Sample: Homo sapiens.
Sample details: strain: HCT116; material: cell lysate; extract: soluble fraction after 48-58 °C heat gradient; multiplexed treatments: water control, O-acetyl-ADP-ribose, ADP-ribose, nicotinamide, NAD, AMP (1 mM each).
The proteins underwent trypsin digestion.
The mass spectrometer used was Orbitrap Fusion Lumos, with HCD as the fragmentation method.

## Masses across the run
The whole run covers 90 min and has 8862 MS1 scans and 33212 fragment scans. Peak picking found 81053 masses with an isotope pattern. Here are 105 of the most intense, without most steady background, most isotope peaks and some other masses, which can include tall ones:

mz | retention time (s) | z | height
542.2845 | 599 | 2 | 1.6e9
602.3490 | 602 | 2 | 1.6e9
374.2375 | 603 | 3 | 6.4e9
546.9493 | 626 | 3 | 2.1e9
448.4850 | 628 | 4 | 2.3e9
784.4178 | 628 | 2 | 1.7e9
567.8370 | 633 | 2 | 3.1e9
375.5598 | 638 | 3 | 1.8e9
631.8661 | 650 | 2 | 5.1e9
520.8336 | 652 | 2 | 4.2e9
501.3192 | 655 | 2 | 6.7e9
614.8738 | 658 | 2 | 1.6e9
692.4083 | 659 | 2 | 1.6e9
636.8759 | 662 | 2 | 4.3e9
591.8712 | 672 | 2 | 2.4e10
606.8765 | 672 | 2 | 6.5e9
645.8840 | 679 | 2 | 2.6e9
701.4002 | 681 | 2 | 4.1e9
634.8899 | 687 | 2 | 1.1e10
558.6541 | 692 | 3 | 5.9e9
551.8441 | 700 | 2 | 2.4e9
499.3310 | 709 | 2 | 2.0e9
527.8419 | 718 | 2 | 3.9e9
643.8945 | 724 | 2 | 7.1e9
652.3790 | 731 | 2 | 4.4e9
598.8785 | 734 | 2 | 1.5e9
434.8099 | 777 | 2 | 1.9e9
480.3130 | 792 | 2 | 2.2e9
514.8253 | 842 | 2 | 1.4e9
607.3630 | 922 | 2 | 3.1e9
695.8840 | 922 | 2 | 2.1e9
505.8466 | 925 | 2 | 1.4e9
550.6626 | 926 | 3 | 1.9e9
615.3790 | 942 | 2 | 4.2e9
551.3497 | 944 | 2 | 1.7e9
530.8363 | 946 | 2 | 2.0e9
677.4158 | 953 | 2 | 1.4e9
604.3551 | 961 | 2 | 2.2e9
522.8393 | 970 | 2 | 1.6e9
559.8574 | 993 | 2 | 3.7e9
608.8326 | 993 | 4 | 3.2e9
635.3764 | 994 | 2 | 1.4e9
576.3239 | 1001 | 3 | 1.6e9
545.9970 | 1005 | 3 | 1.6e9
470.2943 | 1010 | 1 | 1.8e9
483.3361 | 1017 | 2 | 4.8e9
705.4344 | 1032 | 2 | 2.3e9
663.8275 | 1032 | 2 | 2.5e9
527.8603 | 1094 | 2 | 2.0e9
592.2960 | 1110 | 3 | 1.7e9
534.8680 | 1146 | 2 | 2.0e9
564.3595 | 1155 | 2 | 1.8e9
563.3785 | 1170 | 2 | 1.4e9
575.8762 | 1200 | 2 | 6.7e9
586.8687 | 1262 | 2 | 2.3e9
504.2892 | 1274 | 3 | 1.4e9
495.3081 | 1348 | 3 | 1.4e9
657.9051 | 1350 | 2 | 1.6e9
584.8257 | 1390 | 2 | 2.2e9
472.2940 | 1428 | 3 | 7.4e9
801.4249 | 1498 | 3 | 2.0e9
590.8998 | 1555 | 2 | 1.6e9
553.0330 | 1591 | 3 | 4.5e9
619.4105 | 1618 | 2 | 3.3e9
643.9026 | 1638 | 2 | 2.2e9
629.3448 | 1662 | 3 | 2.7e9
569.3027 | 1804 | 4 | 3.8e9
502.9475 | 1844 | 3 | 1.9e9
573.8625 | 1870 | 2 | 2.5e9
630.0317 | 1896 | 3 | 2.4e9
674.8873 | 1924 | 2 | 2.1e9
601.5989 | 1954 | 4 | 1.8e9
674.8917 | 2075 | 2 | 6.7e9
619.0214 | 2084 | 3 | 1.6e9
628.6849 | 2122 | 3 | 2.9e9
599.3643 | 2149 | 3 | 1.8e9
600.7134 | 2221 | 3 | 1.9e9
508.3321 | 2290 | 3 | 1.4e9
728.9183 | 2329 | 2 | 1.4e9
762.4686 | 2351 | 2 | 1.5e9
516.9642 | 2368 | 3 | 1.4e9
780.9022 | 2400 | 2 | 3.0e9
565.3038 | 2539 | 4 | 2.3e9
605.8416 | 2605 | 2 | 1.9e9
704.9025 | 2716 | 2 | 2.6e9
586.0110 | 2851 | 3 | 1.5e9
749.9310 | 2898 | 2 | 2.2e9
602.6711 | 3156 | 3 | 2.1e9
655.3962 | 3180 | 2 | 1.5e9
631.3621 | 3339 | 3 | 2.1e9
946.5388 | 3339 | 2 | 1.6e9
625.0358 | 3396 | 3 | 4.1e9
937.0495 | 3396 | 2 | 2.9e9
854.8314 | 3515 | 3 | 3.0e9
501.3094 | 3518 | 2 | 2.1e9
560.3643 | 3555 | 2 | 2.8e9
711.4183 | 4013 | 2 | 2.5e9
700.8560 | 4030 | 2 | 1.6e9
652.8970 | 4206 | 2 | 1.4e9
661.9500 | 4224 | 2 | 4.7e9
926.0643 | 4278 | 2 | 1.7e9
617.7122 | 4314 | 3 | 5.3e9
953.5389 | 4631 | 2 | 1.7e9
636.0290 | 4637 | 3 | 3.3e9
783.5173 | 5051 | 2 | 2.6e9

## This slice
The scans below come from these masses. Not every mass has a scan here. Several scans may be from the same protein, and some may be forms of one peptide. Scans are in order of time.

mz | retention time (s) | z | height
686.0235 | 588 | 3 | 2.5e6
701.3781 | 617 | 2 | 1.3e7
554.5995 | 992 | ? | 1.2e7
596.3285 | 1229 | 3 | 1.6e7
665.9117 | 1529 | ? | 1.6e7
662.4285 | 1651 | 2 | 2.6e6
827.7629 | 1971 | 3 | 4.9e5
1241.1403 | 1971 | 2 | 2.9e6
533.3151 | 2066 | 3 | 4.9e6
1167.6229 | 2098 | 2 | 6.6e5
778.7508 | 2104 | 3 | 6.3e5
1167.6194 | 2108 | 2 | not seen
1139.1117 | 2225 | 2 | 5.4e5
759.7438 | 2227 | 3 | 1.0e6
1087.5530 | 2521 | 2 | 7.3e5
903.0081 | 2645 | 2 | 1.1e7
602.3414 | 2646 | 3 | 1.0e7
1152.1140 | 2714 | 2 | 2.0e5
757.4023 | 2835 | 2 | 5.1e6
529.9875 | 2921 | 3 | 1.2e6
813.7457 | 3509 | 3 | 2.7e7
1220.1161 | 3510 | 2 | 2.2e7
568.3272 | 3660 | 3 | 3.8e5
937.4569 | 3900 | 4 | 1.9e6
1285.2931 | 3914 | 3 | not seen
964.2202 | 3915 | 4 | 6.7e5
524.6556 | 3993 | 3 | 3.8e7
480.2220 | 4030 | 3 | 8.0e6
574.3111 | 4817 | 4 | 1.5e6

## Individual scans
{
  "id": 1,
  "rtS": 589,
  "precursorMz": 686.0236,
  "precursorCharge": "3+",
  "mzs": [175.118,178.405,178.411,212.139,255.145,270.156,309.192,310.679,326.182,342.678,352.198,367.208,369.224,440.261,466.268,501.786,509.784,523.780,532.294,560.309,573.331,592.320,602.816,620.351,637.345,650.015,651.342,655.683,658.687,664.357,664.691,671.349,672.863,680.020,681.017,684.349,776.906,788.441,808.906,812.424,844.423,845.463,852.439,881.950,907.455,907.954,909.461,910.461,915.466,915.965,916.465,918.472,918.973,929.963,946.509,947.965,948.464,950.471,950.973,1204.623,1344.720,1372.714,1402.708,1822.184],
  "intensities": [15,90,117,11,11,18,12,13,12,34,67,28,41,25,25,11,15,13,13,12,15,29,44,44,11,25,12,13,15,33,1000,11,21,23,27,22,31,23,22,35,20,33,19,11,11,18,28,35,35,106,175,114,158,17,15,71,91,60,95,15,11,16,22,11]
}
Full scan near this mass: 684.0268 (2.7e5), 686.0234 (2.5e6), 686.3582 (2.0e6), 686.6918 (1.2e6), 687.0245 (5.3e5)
Possible peptides:
1. [+304.2071]-ERPGTNSTGPAPM[+15.9949]APPR, highly likely, 90%
Fragment assignments: {"parent-CH4SO^3": 664.691, "y3-NH3": 352.198, "y6-CH4SO": 620.351, "b9^2": 602.816, "y3": 369.224, "y6^2": 342.678, "y9-CH4SO": 845.463, "y9": 909.461, "y4": 440.261, "parent-H2O^3": 680.020, "y8-CH4SO": 788.441, "y15-CH4SO": 1402.708, "y6": 684.349, "b13^2": 808.906, "b14^2": 844.423, "y8": 852.439, "b11": 1372.714, "y10-CH4SO": 946.509, "y1": 175.118, "b9": 1204.623, "b2-NH3": 573.331, "y6-CH4SO^2": 310.679, "b7^2": 523.780, "b10^2": 651.342, "y2-NH3": 255.145, "a11": 1344.720}

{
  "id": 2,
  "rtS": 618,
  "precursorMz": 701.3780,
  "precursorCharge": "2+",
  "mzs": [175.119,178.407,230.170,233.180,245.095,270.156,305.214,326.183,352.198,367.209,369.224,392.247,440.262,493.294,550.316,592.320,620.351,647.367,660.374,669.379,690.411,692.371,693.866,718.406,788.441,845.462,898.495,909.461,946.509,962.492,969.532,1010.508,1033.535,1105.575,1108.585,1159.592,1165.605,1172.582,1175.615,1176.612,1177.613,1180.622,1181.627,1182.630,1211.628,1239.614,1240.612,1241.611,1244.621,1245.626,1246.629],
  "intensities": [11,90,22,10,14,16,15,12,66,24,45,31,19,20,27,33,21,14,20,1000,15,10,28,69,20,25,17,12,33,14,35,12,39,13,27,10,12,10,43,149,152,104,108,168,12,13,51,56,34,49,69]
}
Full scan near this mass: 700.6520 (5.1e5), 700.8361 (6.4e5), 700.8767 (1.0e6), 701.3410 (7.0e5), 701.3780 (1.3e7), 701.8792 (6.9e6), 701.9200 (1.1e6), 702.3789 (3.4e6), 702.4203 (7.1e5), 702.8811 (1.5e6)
Relative to scan 1, the neutral mass is about 654.31 Da lighter. The peaks in common include scan 1's y1, y3, y4 and y9. Shifted by that mass: that scan's b9 to 550.316 (b3 here), b11 to 718.406 (b5 here).
Possible peptides:
1. [+304.2071]-STGPAPM[+15.9949]APPR, highly likely, 90%
Fragment assignments: {"parent-CH4SO^2": 669.379, "b5": 718.406, "y3-NH3": 352.198, "y3": 369.224, "b8": 1033.535, "b8-CH4SO": 969.532, "y10-CH4SO": 946.509, "b1": 392.247, "b3": 550.316, "y9-CH4SO": 845.462, "y6-CH4SO": 620.351, "b2": 493.294, "y8-CH4SO": 788.441, "y4": 440.262, "b7-CH4SO": 898.495, "whole tag": 305.214, "a5": 690.411, "b7": 962.492, "b4": 647.367, "y10": 1010.508, "y9": 909.461, "y1": 175.119, "parent-H2O^2": 692.371}

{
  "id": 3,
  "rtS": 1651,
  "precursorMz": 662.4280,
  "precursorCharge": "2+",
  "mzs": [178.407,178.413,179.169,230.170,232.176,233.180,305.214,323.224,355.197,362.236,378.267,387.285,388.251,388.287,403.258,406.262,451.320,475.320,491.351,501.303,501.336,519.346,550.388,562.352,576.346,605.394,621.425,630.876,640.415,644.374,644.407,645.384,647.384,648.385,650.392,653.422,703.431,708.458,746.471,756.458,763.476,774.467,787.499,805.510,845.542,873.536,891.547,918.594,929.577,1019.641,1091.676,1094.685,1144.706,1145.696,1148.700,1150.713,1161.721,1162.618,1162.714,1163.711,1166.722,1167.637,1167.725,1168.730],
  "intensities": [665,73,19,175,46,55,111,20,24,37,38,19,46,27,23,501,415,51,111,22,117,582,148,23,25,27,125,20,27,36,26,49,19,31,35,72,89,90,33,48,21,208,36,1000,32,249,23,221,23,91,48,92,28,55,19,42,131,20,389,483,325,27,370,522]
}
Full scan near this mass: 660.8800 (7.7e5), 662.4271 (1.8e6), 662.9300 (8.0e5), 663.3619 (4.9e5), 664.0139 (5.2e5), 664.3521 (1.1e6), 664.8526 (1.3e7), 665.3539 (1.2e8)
Possible peptides:
1. [+304.2071]-TLPSAVK[+304.2071], almost certain, 99%
Fragment assignments: {"y5": 805.510, "b2": 519.346, "b1": 406.262, "y1": 451.320, "b6": 873.536, "y6": 918.594, "b5": 774.467, "y2": 550.388, "y3": 621.425, "b2-H2O": 501.336, "whole tag": 305.214, "a2": 491.351, "y4": 708.458, "b4": 703.431, "parent-H2O^2": 653.422, "b5-H2O": 756.458, "a1": 378.267, "y5-H2O": 787.499, "a5": 746.471, "a6": 845.542, "int PSAV": 355.197, "y5^2": 403.258}

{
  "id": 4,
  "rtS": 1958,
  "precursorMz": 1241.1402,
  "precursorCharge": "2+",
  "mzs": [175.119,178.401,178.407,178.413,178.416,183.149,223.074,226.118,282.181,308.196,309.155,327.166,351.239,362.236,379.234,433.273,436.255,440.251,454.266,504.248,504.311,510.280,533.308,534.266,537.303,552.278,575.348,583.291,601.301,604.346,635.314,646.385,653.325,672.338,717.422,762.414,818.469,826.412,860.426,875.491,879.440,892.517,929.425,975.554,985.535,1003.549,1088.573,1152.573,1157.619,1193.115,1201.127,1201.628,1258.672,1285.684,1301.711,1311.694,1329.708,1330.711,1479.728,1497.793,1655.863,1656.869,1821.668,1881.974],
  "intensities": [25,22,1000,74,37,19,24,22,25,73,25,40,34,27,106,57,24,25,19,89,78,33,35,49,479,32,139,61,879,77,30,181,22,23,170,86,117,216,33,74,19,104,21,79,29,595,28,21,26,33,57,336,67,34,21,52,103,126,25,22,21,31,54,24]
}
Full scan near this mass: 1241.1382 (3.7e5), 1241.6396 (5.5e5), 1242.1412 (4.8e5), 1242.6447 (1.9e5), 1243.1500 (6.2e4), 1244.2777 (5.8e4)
Possible peptides:
1. [+304.2071]-GAAAAATGQPGTAPAGTPGAPPLAGM[+15.9949], highly likely, 85%
2. [+304.2071]-GAAAAATGQPGTAPAGTPGAPP[+15.9949]LAGM, less likely, 15%
Fragment assignments (top candidate): {"y6": 601.301, "b9": 1003.549, "y6-CH4SO": 537.303, "y9": 826.412, "b5": 646.385, "b6": 717.422, "b4": 575.348, "b13 13C": 1330.711, "b7": 818.469, "int APPL": 379.234, "b13": 1329.708, "y5": 504.248, "y9-CH4SO": 762.414, "a9": 975.554, "b3": 504.311, "b8": 875.491, "int PPL": 308.196, "b12": 1258.672, "b2": 433.273, "b13-H2O": 1311.694, "int PGTA": 327.166, "int PGAPPL": 533.308, "b17 13C": 1656.869, "b9-H2O": 985.535, "y13-CH4SO": 1088.573, "b1": 362.236, "b11": 1157.619, "y5-CH4SO": 440.251, "int PLA": 282.181, "int PPLAG": 436.255, "y2": 223.074, "y7": 672.338, "b15": 1497.793, "int QP": 226.118, "b17": 1655.863, "y13": 1152.573, "a13": 1301.711}

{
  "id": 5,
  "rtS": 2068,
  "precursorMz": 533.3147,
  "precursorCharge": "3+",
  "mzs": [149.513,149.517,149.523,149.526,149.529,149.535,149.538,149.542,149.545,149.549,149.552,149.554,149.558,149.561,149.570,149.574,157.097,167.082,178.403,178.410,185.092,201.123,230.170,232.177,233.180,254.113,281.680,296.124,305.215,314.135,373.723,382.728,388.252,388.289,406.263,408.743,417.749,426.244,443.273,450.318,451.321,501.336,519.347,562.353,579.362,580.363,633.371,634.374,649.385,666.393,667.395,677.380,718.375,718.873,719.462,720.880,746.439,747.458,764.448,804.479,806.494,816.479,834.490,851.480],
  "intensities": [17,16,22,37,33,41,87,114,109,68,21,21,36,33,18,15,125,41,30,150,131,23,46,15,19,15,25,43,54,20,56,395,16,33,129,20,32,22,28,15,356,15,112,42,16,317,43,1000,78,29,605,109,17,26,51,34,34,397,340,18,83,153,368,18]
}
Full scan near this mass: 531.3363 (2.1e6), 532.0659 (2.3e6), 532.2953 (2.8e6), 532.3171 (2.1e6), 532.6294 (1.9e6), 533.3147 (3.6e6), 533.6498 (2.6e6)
Possible peptides:
1. [+304.2071]-TLDLSPSEK[+304.2071], almost certain, 99%
Fragment assignments: {"b3": 634.374, "y3": 667.395, "b4": 747.458, "y4^2": 382.728, "b5": 834.490, "y1": 451.321, "y4": 764.448, "y2": 580.363, "b5-H2O": 816.479, "int SP": 185.092, "b1": 406.263, "int SP-CO": 157.097, "b2": 519.347, "a5": 806.494, "y3-H2O": 649.385, "y4-H2O^2": 373.723, "whole tag": 305.215, "a4": 719.462, "int PSE-H2O": 296.124, "y2-H2O": 562.353, "int SP-H2O": 167.082, "y4-H2O": 746.439, "y2-H2O^2": 281.680, "int LS": 201.123, "y5^2": 426.244, "int PSE": 314.135, "y5": 851.480, "b2-H2O": 501.336}

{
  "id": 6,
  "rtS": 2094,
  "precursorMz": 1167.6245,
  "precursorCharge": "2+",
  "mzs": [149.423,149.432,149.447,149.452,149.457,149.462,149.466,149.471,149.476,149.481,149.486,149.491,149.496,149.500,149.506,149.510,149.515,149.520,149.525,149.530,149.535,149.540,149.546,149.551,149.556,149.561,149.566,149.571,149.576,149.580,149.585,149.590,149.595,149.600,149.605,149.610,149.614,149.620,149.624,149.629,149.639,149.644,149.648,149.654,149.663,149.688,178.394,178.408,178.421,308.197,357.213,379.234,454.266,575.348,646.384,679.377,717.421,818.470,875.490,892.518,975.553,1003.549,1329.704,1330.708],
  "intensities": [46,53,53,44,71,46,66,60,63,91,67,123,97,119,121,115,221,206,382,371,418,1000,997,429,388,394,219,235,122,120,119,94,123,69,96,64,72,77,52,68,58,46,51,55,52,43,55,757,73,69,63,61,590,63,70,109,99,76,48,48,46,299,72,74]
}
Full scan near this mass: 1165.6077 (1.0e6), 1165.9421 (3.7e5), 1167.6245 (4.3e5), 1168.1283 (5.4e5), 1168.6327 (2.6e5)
Compared with scan 4, the neutral mass is about 147.03 Da lighter. Shared peaks include scan 4's b4, b5, b6, b7, b8, b9 and b13. Shifted by that mass: scan 4's y5 to 357.213 (y4 here), y6 to 454.266 (y5 here), y9 to 679.377 (y8 here).
Possible peptides:
1. [+304.2071]-GAAAAATGQPGTAPAGTPGAPPLAG, more likely than not, 65%
2. other, less likely, 35%
Fragment assignments: {"y5": 454.266, "b9": 1003.549, "y8": 679.377, "b6": 717.421, "b7": 818.470, "b13 13C": 1330.708, "b13": 1329.704, "b5": 646.384, "y4": 357.213, "b4": 575.348, "b8": 875.490, "a9": 975.553}

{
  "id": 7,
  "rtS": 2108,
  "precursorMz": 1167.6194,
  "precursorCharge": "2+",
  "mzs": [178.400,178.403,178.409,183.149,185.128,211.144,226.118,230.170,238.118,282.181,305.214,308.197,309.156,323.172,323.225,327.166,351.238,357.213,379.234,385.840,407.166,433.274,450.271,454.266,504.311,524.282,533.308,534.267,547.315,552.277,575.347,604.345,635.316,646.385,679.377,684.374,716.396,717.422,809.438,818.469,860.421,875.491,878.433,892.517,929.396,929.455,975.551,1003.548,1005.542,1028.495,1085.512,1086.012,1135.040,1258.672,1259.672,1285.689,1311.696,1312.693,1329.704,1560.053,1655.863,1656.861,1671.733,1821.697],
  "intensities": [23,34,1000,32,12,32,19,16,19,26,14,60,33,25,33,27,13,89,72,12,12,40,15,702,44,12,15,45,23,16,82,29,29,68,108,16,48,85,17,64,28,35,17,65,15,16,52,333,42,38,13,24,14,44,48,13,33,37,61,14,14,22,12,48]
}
Against scan 4, this peptide measures about 147.04 Da lighter. Shared peaks include scan 4's b5, b6, b7, b8, b9, b12, b13 and b17. Shifted by that mass: scan 4's y5 to 357.213 (y4 here), y6 to 454.266 (y5 here), y9 to 679.377 (y8 here), y13 to 1005.542 (y12 here).
Possible peptides:
1. [+304.2071]-GAAAAATGQPGTAPAGTPGAPPLAG, almost certain, 99%
Fragment assignments: {"y5": 454.266, "b9": 1003.548, "y8": 679.377, "y4": 357.213, "b6": 717.422, "b4": 575.347, "int APPL": 379.234, "b5": 646.385, "b7": 818.469, "b13": 1329.704, "int PPL": 308.197, "a9": 975.551, "b12 13C": 1259.672, "b3": 504.311, "b12": 1258.672, "y12": 1005.542, "b2": 433.274, "b13-NH3": 1312.693, "b8": 875.491, "b13-H2O": 1311.696, "int PL-CO": 183.149, "int PL": 211.144, "int PGTA": 327.166, "int PLA": 282.181, "int PGAP": 323.172, "b17 13C": 1656.861, "int QP": 226.118, "int PGAPPL": 533.308, "whole tag": 305.214, "b17": 1655.863, "int LA": 185.128}

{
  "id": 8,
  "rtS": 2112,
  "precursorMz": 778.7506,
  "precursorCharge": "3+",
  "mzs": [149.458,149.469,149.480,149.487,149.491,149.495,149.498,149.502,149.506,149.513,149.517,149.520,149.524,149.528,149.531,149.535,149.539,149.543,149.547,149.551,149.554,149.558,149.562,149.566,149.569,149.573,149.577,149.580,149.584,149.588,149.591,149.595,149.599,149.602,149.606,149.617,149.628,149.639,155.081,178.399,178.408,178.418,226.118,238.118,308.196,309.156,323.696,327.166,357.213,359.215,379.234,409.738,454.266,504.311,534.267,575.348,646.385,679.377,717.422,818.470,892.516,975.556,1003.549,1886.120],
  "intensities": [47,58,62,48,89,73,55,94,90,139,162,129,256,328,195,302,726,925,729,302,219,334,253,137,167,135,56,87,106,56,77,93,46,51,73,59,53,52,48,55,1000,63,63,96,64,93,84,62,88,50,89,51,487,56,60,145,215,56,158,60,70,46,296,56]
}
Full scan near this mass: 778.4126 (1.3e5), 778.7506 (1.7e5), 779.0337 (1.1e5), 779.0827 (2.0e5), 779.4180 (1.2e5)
Same neutral mass as scan 7, at another charge and at about the same time. Shared peaks include that scan's b4, b5, b6, b7, b9, y4, y5 and y8.
Possible peptides:
1. [+304.2071]-GAAAAATGQPGTAPAGTPGAPPLAG, highly likely, 90%
Fragment assignments: {"y5": 454.266, "b9": 1003.549, "b5": 646.385, "b6": 717.422, "b4": 575.348, "y4": 357.213, "b7": 818.470, "b3": 504.311, "y8": 679.377, "a9": 975.556}

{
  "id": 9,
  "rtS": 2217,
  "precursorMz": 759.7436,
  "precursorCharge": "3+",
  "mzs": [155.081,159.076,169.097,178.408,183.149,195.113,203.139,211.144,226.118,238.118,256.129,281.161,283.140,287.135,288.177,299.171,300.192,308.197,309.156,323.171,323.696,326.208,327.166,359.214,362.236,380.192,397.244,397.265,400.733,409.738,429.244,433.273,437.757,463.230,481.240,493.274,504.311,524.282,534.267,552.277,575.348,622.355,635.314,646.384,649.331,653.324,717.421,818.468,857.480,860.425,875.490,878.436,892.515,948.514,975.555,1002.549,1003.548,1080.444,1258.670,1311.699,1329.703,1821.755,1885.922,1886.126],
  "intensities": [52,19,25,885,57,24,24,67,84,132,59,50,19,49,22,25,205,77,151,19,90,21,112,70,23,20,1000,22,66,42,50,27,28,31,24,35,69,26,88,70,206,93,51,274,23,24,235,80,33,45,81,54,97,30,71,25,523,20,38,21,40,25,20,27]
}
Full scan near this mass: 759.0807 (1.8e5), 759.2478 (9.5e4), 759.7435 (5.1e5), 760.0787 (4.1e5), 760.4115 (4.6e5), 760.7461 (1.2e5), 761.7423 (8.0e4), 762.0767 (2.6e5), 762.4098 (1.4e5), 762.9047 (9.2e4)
Compared with scan 7, the neutral mass is about 57.02 Da lighter. Shared peaks include that scan's b4, b5, b6, b7, b8, b9, b12 and b13. Moved by the same mass: that scan's y4 to 300.192 (y3 here), y5 to 397.244 (y4 here), y8 to 622.355 (y7 here), y12 to 948.514 (y11 here).
Possible peptides:
1. [+304.2071]-GAAAAATGQPGTAPAGTPGAPPLA, almost certain, 99%
Fragment assignments: {"y4": 397.244, "b9": 1003.548, "b5": 646.384, "b6": 717.421, "b4": 575.348, "y3": 300.192, "int PGT-H2O": 238.118, "int PGTA": 327.166, "y7": 622.355, "int QP": 226.118, "b8": 875.490, "b7": 818.468, "int PPL": 308.197, "a9": 975.555, "b3": 504.311, "int PL": 211.144, "int PGT": 256.129, "int PL-CO": 183.149, "int PG": 155.081, "int TGQ": 287.135, "b13": 1329.703, "b12": 1258.670, "b8-H2O": 857.480, "y11": 948.514, "b2": 433.273, "int AP": 169.097, "int PP": 195.113, "y2": 203.139, "int PAGTPG": 481.240, "b1": 362.236, "b13-H2O": 1311.699, "int GQP": 283.140, "int PGAP": 323.171, "int TG": 159.076}

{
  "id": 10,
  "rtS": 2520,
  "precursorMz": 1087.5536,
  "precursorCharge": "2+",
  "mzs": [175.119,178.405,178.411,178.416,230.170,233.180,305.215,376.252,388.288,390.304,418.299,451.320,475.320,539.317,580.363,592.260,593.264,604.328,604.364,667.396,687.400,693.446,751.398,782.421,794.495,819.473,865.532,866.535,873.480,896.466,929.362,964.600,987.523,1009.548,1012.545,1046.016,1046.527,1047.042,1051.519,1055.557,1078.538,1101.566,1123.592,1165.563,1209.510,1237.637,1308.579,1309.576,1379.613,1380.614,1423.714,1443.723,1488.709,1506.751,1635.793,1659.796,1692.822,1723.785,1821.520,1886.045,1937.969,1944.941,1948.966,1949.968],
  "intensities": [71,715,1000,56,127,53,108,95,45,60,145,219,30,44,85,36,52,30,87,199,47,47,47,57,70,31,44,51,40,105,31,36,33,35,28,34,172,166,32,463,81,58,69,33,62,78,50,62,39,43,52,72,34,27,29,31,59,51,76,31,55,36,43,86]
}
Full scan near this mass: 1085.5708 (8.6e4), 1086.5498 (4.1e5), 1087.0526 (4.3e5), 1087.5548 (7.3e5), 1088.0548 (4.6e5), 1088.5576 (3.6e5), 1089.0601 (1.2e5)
Possible peptides:
1. [+304.2071]-LGEM[+15.9949]WNNLNDSEK[+304.2071], almost certain, 99%
Fragment assignments: {"parent-CH4SO^2": 1055.557, "y1": 451.320, "y3": 667.396, "b1": 418.299, "whole tag": 305.215, "y5": 896.466, "b3": 604.364, "y2": 580.363, "y8": 1237.637, "b10-CH4SO": 1443.723, "y7": 1123.592, "a1": 390.304, "y12-CH4SO": 1692.822, "b7-CH4SO": 1101.566, "y4": 782.421, "y9": 1423.714, "b12": 1723.785, "b4-CH4SO": 687.400, "b4": 751.398, "b5-CH4SO": 873.480, "y6": 1009.548, "b7": 1165.563, "b6-CH4SO": 987.523, "b6": 1051.519, "b12-CH4SO": 1659.796, "b2": 475.320, "y11-CH4SO": 1635.793, "y10-CH4SO": 1506.751}

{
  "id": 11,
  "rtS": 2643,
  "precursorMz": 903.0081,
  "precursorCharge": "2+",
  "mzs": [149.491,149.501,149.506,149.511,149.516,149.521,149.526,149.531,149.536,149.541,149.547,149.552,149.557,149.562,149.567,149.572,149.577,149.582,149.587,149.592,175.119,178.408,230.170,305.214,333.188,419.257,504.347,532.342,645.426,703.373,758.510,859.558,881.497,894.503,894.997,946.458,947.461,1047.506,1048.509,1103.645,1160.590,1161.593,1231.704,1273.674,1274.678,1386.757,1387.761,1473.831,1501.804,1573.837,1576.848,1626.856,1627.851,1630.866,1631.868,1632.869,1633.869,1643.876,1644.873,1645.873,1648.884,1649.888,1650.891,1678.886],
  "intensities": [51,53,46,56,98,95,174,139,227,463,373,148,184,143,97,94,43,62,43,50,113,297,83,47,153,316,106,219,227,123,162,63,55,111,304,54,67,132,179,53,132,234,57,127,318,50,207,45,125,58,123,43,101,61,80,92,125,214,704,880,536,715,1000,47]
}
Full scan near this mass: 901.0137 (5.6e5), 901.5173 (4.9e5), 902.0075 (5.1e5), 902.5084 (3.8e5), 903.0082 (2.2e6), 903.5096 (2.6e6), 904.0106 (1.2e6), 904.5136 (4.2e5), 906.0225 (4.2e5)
Possible peptides:
1. [+304.2071]-NILLTNEQLESAR, almost certain, 99%
Fragment assignments: {"b1": 419.257, "b3": 645.426, "b2": 532.342, "b4": 758.510, "y3": 333.188, "y10": 1160.590, "y9": 1047.506, "y11": 1273.674, "y6": 703.373, "y1": 175.119, "a2": 504.347, "b5": 859.558, "y8": 946.458, "y12": 1386.757, "whole tag": 305.214}

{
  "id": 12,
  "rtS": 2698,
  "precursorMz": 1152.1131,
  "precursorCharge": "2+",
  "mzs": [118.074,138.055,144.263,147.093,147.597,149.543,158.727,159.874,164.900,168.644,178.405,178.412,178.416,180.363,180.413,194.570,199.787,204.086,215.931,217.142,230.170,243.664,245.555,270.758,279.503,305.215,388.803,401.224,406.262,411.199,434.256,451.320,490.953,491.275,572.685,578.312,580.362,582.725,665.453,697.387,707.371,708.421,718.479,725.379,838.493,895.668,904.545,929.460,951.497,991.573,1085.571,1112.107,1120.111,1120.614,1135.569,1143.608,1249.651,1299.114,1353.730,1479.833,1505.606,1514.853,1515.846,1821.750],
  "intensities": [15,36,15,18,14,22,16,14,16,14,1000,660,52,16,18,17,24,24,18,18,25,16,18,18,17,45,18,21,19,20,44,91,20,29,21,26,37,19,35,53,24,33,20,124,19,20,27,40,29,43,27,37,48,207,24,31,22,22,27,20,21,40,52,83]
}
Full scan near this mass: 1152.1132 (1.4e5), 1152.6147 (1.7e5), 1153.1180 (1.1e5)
Possible peptides:
1. [+304.2071]-EGSFPQGQLSM[+15.9949]LQEK[+304.2071], highly likely, 90%
Fragment assignments: {"b4": 725.379, "y1": 451.320, "a4": 697.387, "y11-CH4SO 13C": 1515.846, "parent-CH4SO^2": 1120.111, "whole tag": 305.215, "b1": 434.256, "y6-CH4SO": 991.573, "y11-CH4SO": 1514.853, "y2": 580.362, "y3": 708.421, "parent-NH3^2": 1143.608, "b2": 491.275, "y9": 1353.730, "y5-CH4SO": 904.545, "b3": 578.312, "b8": 1135.569, "b4-H2O": 707.371, "a1": 406.262}

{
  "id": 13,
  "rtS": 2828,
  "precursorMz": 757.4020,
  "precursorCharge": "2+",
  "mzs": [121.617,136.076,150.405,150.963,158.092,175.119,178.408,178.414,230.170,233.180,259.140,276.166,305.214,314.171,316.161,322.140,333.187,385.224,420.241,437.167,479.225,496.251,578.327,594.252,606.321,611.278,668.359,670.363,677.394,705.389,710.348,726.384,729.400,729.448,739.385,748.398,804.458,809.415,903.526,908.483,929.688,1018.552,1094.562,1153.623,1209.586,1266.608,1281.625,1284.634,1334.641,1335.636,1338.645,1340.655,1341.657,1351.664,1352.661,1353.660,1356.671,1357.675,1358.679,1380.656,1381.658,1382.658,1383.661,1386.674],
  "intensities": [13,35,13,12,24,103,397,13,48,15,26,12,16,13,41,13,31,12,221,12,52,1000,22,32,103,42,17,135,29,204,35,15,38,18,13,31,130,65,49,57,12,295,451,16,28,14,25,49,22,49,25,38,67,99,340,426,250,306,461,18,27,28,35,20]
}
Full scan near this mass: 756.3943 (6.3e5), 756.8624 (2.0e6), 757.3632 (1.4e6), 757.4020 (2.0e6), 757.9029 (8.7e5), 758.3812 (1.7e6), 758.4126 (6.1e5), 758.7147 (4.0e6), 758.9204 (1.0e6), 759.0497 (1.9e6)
Possible peptides:
1. [+304.2071]-DWVVVDYGTR, almost certain, 99%
Fragment assignments: {"y4": 496.251, "y9": 1094.562, "b6": 1018.552, "b1": 420.241, "b3": 705.389, "b4": 804.458, "b2": 606.321, "y1": 175.119, "y7": 809.415, "y8": 908.483, "y4-NH3": 479.225, "b5": 903.526, "y5": 611.278, "y3-NH3": 316.161, "immonium Y": 136.076, "y6": 710.348, "y5-NH3": 594.252, "y3": 333.187, "parent-H2O^2": 748.398, "a3": 677.394, "y2-NH3": 259.140, "y1-NH3": 158.092, "a2": 578.327, "whole tag": 305.214, "int VVD": 314.171, "int YGT": 322.140, "int WVV": 385.224, "y2": 276.166, "int DYGT": 437.167}

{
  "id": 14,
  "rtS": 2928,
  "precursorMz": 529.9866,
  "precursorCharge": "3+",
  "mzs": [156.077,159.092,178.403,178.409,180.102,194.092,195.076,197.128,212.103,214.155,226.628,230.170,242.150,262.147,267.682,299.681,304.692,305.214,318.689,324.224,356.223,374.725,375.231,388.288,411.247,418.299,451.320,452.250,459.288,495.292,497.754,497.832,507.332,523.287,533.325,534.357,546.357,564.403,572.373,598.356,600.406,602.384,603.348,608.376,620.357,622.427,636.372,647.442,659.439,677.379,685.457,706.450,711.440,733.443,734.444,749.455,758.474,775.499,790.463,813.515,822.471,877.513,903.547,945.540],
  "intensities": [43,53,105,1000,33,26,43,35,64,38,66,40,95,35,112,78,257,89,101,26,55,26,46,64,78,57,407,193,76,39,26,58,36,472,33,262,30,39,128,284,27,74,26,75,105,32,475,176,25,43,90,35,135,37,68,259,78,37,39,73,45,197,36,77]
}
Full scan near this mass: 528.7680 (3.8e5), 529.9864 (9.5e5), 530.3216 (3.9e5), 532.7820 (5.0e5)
Possible peptides:
1. [+304.2071]-M[+15.9949]AILQIM[+15.9949]K[+304.2071], almost certain, 99%
Fragment assignments: {"b3": 636.372, "b2": 523.287, "y1": 451.320, "y2": 598.356, "y2-CH4SO": 534.357, "b4": 749.455, "b5": 877.513, "b1": 452.250, "y3-CH4SO": 647.442, "y3": 711.440, "b3-CH4SO": 572.373, "y2-CH4SO^2": 267.682, "b4-CH4SO": 685.457, "whole tag": 305.214, "y2^2": 299.681, "b2-CH4SO": 459.288, "a3": 608.376, "b5-CH4SO": 813.515, "y3^2": 356.223, "y4-NH3": 822.471, "a2": 495.292, "y4-CH4SO": 775.499, "y3-CH4SO^2": 324.224}

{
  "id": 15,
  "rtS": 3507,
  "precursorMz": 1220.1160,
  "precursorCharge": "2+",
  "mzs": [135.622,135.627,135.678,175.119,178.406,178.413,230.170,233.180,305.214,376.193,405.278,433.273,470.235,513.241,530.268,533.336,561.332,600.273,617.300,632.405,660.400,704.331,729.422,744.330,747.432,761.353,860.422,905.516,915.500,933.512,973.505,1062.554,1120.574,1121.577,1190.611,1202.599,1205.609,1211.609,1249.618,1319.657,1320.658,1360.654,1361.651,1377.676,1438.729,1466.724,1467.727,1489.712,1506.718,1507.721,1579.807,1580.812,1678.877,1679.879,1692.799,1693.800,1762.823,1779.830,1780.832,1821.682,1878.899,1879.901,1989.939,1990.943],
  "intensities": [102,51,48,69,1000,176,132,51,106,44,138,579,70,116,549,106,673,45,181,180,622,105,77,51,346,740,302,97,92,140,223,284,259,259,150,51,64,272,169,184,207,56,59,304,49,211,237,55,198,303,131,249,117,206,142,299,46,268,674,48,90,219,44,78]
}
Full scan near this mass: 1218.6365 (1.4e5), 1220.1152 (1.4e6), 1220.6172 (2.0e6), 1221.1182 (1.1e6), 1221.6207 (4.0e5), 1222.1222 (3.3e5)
Possible peptides:
1. [+304.2071]-QQVSWEQEFLVGSSPGGSGR, almost certain, 99%
Fragment assignments: {"y9": 761.353, "b2": 561.332, "b3": 660.400, "b1": 433.273, "y6": 530.268, "b4": 747.432, "y14": 1377.676, "y15 13C": 1507.721, "y10": 860.422, "b6": 1062.554, "parent-NH3^2": 1211.609, "y17": 1779.830, "y12 13C": 1121.577, "y12": 1120.574, "b10 13C": 1580.812, "b9 13C": 1467.727, "y11": 973.505, "b9": 1466.724, "b8 13C": 1320.658, "b11 13C": 1679.879, "y15": 1506.718, "b8": 1319.657, "y7": 617.300, "a3": 632.405, "y13": 1249.618, "b7": 1190.611, "y16": 1692.799, "b5": 933.512, "a1": 405.278, "b10": 1579.807, "b11": 1678.877, "y6-NH3": 513.241, "whole tag": 305.214, "a2": 533.336, "y8": 704.331, "a5": 905.516, "b5-H2O": 915.500, "y18": 1878.899, "y19-NH3 13C": 1990.943, "b4-H2O": 729.422, "y1": 175.119, "y14-NH3 13C": 1361.651, "y14-NH3": 1360.654, "y9-NH3": 744.330, "a9": 1438.729, "y7-NH3": 600.273, "y19-NH3": 1989.939, "y4": 376.193}

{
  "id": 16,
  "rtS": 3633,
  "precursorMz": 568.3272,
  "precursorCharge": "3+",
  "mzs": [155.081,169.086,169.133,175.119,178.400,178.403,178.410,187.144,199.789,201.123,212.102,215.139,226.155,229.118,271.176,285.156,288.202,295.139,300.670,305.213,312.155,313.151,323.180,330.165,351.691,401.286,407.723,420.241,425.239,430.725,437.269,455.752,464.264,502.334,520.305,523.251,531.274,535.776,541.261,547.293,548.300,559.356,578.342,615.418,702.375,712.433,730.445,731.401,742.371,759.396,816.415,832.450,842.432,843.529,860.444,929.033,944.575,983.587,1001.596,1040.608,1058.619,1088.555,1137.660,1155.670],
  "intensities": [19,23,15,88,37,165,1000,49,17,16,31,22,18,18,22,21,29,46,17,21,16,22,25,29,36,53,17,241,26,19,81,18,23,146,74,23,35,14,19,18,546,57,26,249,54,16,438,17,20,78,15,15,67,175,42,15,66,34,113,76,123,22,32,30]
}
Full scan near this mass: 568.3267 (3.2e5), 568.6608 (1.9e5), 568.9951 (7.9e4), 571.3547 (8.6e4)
Possible peptides:
1. [+304.2071]-DQPGGTLDLTLIR, almost certain, 99%
Fragment assignments: {"b2": 548.300, "y6": 730.445, "y5": 615.418, "b1": 420.241, "y7": 843.529, "y4": 502.334, "y10": 1058.619, "y9": 1001.596, "y1": 175.119, "b5": 759.396, "y10-H2O": 1040.608, "a2": 520.305, "b6-H2O": 842.432, "y8": 944.575, "b4": 702.375, "y3": 401.286, "int TL-CO": 187.144, "b6": 860.444, "b2-NH3": 531.274, "y9-H2O": 983.587, "y11-H2O": 1137.660, "int PGG": 212.102, "y11": 1155.670, "int TLD": 330.165, "y2": 288.202, "y11^2": 578.342, "int TL": 215.139, "int PGGT": 313.151, "b8": 1088.555, "y2-NH3": 271.176, "whole tag": 305.213, "b5-NH3": 742.371, "int PG": 155.081, "int PGGTLD": 541.261, "int LD": 229.118, "a5": 731.401, "int LD-CO": 201.123, "y6-H2O": 712.433, "int TLD-H2O": 312.155, "a6": 832.450}

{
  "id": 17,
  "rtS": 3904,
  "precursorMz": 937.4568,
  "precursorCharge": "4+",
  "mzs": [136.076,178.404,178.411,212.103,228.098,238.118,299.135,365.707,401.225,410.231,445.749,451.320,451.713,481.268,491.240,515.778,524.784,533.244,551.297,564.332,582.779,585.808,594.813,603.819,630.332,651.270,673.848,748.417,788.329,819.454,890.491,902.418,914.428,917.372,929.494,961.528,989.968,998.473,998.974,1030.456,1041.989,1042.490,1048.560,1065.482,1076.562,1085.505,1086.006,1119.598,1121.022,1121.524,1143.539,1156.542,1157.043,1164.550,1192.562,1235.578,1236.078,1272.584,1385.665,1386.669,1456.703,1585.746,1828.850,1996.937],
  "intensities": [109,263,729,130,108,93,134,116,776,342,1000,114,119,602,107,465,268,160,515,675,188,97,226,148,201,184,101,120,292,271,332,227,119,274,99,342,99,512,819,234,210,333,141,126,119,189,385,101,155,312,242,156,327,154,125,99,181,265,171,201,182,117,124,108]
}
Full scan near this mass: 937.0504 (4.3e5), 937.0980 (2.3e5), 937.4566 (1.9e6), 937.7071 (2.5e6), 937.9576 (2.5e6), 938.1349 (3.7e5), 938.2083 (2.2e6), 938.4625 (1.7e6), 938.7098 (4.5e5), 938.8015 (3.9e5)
Possible peptides:
1. [+304.2071]-STAPSAAASASASAAASSPAGGGAEALELLEHC[+57.0215]GVC[+57.0215]R, almost certain, 99%
Fragment assignments: {"y19^2 13C": 998.974, "b3": 564.332, "y19^2": 998.473, "y21^2 13C": 1086.006, "b8": 961.528, "y20^2 13C": 1042.490, "b7": 890.491, "y23^2 13C": 1157.043, "y22^2 13C": 1121.524, "y6": 788.329, "y7": 917.372, "b6": 819.454, "y10": 1272.584, "y9": 1143.539, "y8": 1030.456, "y20^2": 1041.989, "y11 13C": 1386.669, "y21^2": 1085.505, "y5": 651.270, "y12": 1456.703, "y25^2 13C": 1236.078, "y11": 1385.665, "y23^2": 1156.542, "y22^2": 1121.022, "b9": 1048.560, "b5": 748.417, "y17^2": 914.428, "y13": 1585.746, "y4": 491.240, "b10": 1119.598, "y25^2": 1235.578, "y19-NH3^2": 989.968}

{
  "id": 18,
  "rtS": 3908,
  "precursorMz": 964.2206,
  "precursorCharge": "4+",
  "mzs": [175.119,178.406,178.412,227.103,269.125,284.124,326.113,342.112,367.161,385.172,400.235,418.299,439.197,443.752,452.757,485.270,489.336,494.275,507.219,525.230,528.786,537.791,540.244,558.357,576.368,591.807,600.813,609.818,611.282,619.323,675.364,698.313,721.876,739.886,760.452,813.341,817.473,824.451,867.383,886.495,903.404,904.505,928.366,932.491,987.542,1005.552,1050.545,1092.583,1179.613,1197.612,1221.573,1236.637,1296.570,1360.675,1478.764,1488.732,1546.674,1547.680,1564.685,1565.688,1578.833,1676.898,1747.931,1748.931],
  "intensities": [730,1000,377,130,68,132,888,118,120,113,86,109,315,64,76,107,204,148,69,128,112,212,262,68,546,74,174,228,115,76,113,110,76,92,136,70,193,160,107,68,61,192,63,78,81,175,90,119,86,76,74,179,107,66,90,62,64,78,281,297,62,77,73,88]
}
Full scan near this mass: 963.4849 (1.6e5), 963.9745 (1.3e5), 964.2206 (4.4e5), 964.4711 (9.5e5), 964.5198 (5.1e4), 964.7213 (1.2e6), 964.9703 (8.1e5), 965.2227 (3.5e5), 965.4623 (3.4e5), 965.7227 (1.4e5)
Possible peptides:
1. [+304.2071]-LASPSGSTSSGLEVVAPEGTSAPGGGPGTLDDSATIC[+47.9847]R, highly likely, 90%
Fragment assignments: {"y2": 326.113, "y1": 175.119, "b3": 576.368, "y3": 439.197, "y16 13C": 1565.688, "y16": 1564.685, "y4": 540.244, "b2": 489.336, "b6": 817.473, "b7": 904.505, "b11": 1236.637, "b8": 1005.552, "b5": 760.452, "int PEG": 284.124, "int PE": 227.103, "b9": 1092.583, "y5": 611.282, "int PEGT": 385.172, "y6": 698.313, "b1": 418.299, "y12": 1296.570, "b13": 1478.764, "b16 13C": 1748.931, "b10": 1179.613, "b8-H2O": 987.542, "y16-H2O 13C": 1547.680, "b15": 1676.898, "b16": 1747.931, "y7": 813.341, "b7-H2O": 886.495, "int PGGG": 269.125, "b3-H2O": 558.357, "y16-H2O": 1546.674, "y8": 928.366, "y19-H2O^2": 903.404}

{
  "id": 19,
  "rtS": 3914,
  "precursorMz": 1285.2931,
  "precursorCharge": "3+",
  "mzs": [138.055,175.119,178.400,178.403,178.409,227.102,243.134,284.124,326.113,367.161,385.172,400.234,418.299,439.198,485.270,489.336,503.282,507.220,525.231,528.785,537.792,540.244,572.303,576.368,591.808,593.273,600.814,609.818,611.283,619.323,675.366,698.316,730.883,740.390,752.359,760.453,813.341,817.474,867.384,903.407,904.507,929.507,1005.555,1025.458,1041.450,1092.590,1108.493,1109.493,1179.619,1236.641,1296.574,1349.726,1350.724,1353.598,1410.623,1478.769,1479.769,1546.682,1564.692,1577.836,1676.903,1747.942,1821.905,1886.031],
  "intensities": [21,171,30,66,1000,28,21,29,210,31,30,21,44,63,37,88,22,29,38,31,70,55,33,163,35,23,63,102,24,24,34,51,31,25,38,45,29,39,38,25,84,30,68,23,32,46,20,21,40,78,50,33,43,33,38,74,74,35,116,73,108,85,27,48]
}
The same neutral mass as scan 18, in a different charge state and at about the same time. Recurring here: scan 18's y2, y3, y4, y5, y6, y7, y12 and y16.
Possible peptides:
1. [+304.2071]-LASPSGSTSSGLEVVAPEGTSAPGGGPGTLDDSATIC[+47.9847]R, highly likely, 90%
Fragment assignments: {"y2": 326.113, "y1": 175.119, "b3": 576.368, "y16": 1564.692, "b15": 1676.903, "b2": 489.336, "b16": 1747.942, "b7": 904.507, "b11": 1236.641, "b13 13C": 1479.769, "b13": 1478.769, "b14": 1577.836, "b8": 1005.555, "y3": 439.198, "y4": 540.244, "y6": 698.316, "y12": 1296.574, "b9": 1092.590, "b5": 760.453, "b1": 418.299, "b12 13C": 1350.724, "b10": 1179.619, "b6": 817.474, "y14": 1410.623, "y16-H2O": 1546.682, "b12": 1349.726, "y13": 1353.598, "y9": 1041.450, "int PEGT": 385.172, "int PEG": 284.124, "y7": 813.341, "int PE": 227.102, "y19-H2O^2": 903.407, "y5": 611.283, "y5-H2O": 593.273, "int LE": 243.134}

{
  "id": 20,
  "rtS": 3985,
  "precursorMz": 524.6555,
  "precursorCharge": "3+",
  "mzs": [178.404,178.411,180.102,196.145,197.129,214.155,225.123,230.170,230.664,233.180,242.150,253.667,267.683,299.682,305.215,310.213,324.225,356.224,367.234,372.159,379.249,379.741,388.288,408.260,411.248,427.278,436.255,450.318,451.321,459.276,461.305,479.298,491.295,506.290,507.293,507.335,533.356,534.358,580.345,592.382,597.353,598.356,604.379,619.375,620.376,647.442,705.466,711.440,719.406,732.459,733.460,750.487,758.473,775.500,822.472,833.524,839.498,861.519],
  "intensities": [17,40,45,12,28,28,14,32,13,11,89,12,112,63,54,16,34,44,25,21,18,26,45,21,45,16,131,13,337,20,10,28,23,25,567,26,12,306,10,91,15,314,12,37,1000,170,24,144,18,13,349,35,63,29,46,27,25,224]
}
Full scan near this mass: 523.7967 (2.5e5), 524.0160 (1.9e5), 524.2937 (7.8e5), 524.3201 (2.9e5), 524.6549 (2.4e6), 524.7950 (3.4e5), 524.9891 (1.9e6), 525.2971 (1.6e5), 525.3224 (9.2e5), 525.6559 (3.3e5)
Against scan 14, this peptide measures about 15.99 Da lighter. Shared peaks include that scan's y1, y2, y2^2, y3 and y3^2. Shifted by that mass: that scan's b1 to 436.255, b2 to 507.293, b3 to 620.376, b4 to 733.460, b5 to 861.519.
Possible peptides:
1. [+304.2071]-MAILQIM[+15.9949]K[+304.2071], almost certain, 99%
Fragment assignments: {"b3": 620.376, "b2": 507.293, "b4": 733.460, "y1": 451.321, "y2": 598.356, "y2-CH4SO": 534.358, "b5": 861.519, "y3-CH4SO": 647.442, "y3": 711.440, "b1": 436.255, "y2-CH4SO^2": 267.683, "a3": 592.382, "int LQ": 242.150, "y2^2": 299.682, "whole tag": 305.215, "y4-NH3": 822.472, "y3^2": 356.224, "y3-CH4SO^2": 324.225, "y4-CH4SO": 775.500, "a2": 479.298, "int LQ-CO": 214.155, "a5": 833.524, "y4": 839.498, "a4": 705.466, "a1": 408.260, "y2-H2O": 580.345}

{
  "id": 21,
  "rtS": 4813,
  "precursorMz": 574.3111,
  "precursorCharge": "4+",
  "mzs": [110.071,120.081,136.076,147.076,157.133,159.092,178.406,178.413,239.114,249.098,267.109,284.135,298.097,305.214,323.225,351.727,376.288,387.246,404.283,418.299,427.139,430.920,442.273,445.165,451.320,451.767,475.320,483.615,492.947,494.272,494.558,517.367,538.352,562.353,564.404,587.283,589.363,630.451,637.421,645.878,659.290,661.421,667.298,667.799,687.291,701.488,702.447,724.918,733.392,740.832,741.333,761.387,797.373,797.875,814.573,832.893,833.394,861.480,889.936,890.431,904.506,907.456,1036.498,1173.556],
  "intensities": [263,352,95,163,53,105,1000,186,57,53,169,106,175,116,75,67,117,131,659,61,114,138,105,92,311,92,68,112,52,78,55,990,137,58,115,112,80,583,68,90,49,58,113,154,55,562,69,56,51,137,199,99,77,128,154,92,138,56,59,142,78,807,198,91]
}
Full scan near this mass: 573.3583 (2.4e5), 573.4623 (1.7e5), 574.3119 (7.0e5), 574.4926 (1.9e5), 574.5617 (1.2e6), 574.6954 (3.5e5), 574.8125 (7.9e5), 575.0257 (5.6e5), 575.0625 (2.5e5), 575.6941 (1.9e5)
Possible peptides:
1. [+304.2071]-VLLALFC[+57.0215]HEPC[+57.0215]RPLHQ, almost certain, 99%
Fragment assignments: {"b2": 517.367, "y7": 907.456, "b1": 404.283, "b3": 630.451, "b4": 701.488, "immonium F": 120.081, "immonium H": 110.071, "y11^2 13C": 741.333, "y8": 1036.498, "int C[+57.0215]H": 298.097, "y2-NH3": 267.109, "y1": 147.076, "b5": 814.573, "y10^2 13C": 667.799, "y7-NH3": 890.431, "y13^2 13C": 833.394, "y11^2": 740.832, "y12^2 13C": 797.875, "a1": 376.288, "whole tag": 305.214, "int C[+57.0215]HE": 427.139, "y10^2": 667.298, "y9^2": 587.283, "y2": 284.135, "int PC[+57.0215]RPLH": 761.387, "y13^2": 832.893, "int FC[+57.0215]H": 445.165, "y9": 1173.556, "y4": 494.272, "y12^2": 797.373}

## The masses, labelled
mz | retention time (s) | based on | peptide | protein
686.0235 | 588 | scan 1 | [+304.2071]-ERPGTNSTGPAPM[+15.9949]APPR | TRIM28
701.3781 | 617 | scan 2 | [+304.2071]-STGPAPM[+15.9949]APPR | TRIM28
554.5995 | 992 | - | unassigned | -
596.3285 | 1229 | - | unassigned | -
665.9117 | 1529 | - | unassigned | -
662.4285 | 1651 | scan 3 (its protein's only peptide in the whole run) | [+304.2071]-TLPSAVK[+304.2071] | PPP1R8 (rests on one peptide)
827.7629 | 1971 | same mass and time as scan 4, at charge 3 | [+304.2071]-GAAAAATGQPGTAPAGTPGAPPLAGM[+15.9949] (site uncertain) | TRIM28
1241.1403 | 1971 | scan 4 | [+304.2071]-GAAAAATGQPGTAPAGTPGAPPLAGM[+15.9949] (site uncertain) | TRIM28
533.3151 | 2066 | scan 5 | [+304.2071]-TLDLSPSEK[+304.2071] | SPINDOC
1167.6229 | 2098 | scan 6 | [+304.2071]-GAAAAATGQPGTAPAGTPGAPPLAG (uncertain) | TRIM28, if the peptide is right
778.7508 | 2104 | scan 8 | [+304.2071]-GAAAAATGQPGTAPAGTPGAPPLAG | TRIM28
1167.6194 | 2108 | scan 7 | [+304.2071]-GAAAAATGQPGTAPAGTPGAPPLAG | TRIM28
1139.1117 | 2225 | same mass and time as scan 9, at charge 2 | [+304.2071]-GAAAAATGQPGTAPAGTPGAPPLA | TRIM28
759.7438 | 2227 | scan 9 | [+304.2071]-GAAAAATGQPGTAPAGTPGAPPLA | TRIM28
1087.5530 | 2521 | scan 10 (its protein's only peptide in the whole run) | [+304.2071]-LGEM[+15.9949]WNNLNDSEK[+304.2071] | HMGB3 (rests on one peptide)
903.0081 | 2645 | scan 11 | [+304.2071]-NILLTNEQLESAR | SFXN1
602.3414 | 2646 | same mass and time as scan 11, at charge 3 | [+304.2071]-NILLTNEQLESAR | SFXN1
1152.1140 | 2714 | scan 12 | [+304.2071]-EGSFPQGQLSM[+15.9949]LQEK[+304.2071] | MAN2A1
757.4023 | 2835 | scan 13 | [+304.2071]-DWVVVDYGTR | MAN2A1
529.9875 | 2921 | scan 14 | [+304.2071]-M[+15.9949]AILQIM[+15.9949]K[+304.2071] | TRIM28
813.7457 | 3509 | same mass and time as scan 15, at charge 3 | [+304.2071]-QQVSWEQEFLVGSSPGGSGR | SPINDOC
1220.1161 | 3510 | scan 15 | [+304.2071]-QQVSWEQEFLVGSSPGGSGR | SPINDOC
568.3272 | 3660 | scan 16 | [+304.2071]-DQPGGTLDLTLIR | TRIM28
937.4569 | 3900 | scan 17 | [+304.2071]-STAPSAAASASASAAASSPAGGGAEALELLEHC[+57.0215]GVC[+57.0215]R | TRIM28
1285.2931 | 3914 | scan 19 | [+304.2071]-LASPSGSTSSGLEVVAPEGTSAPGGGPGTLDDSATIC[+47.9847]R | TRIM28
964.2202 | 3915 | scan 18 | [+304.2071]-LASPSGSTSSGLEVVAPEGTSAPGGGPGTLDDSATIC[+47.9847]R | TRIM28
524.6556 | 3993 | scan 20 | [+304.2071]-MAILQIM[+15.9949]K[+304.2071] | TRIM28
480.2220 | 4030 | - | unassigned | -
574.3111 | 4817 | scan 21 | [+304.2071]-VLLALFC[+57.0215]HEPC[+57.0215]RPLHQ | TRIM28

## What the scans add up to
- Scans 1, 2, 4, 7, 8, 9, 14, 16, 17, 18, 19, 20 and 21: 10 peptides of Transcription intermediary factor 1-beta (TRIM28, Q13263). These scans cover residues 33-69, 297-304, 411-427, 525-550, 592-629, 707-722 and 732-744 of its 835 residues. Scan 6 may belong here too.
- Scans 5 and 15: 2 peptides of Spindlin interactor and repressor of chromatin-binding protein (SPINDOC, Q9BUA3). These scans cover residues 69-88 and 117-125 of its 381 residues.
- Scans 12 and 13: 2 peptides of Alpha-mannosidase 2 (MAN2A1, Q16706). These scans cover residues 40-54 and 578-587 of its 1144 residues.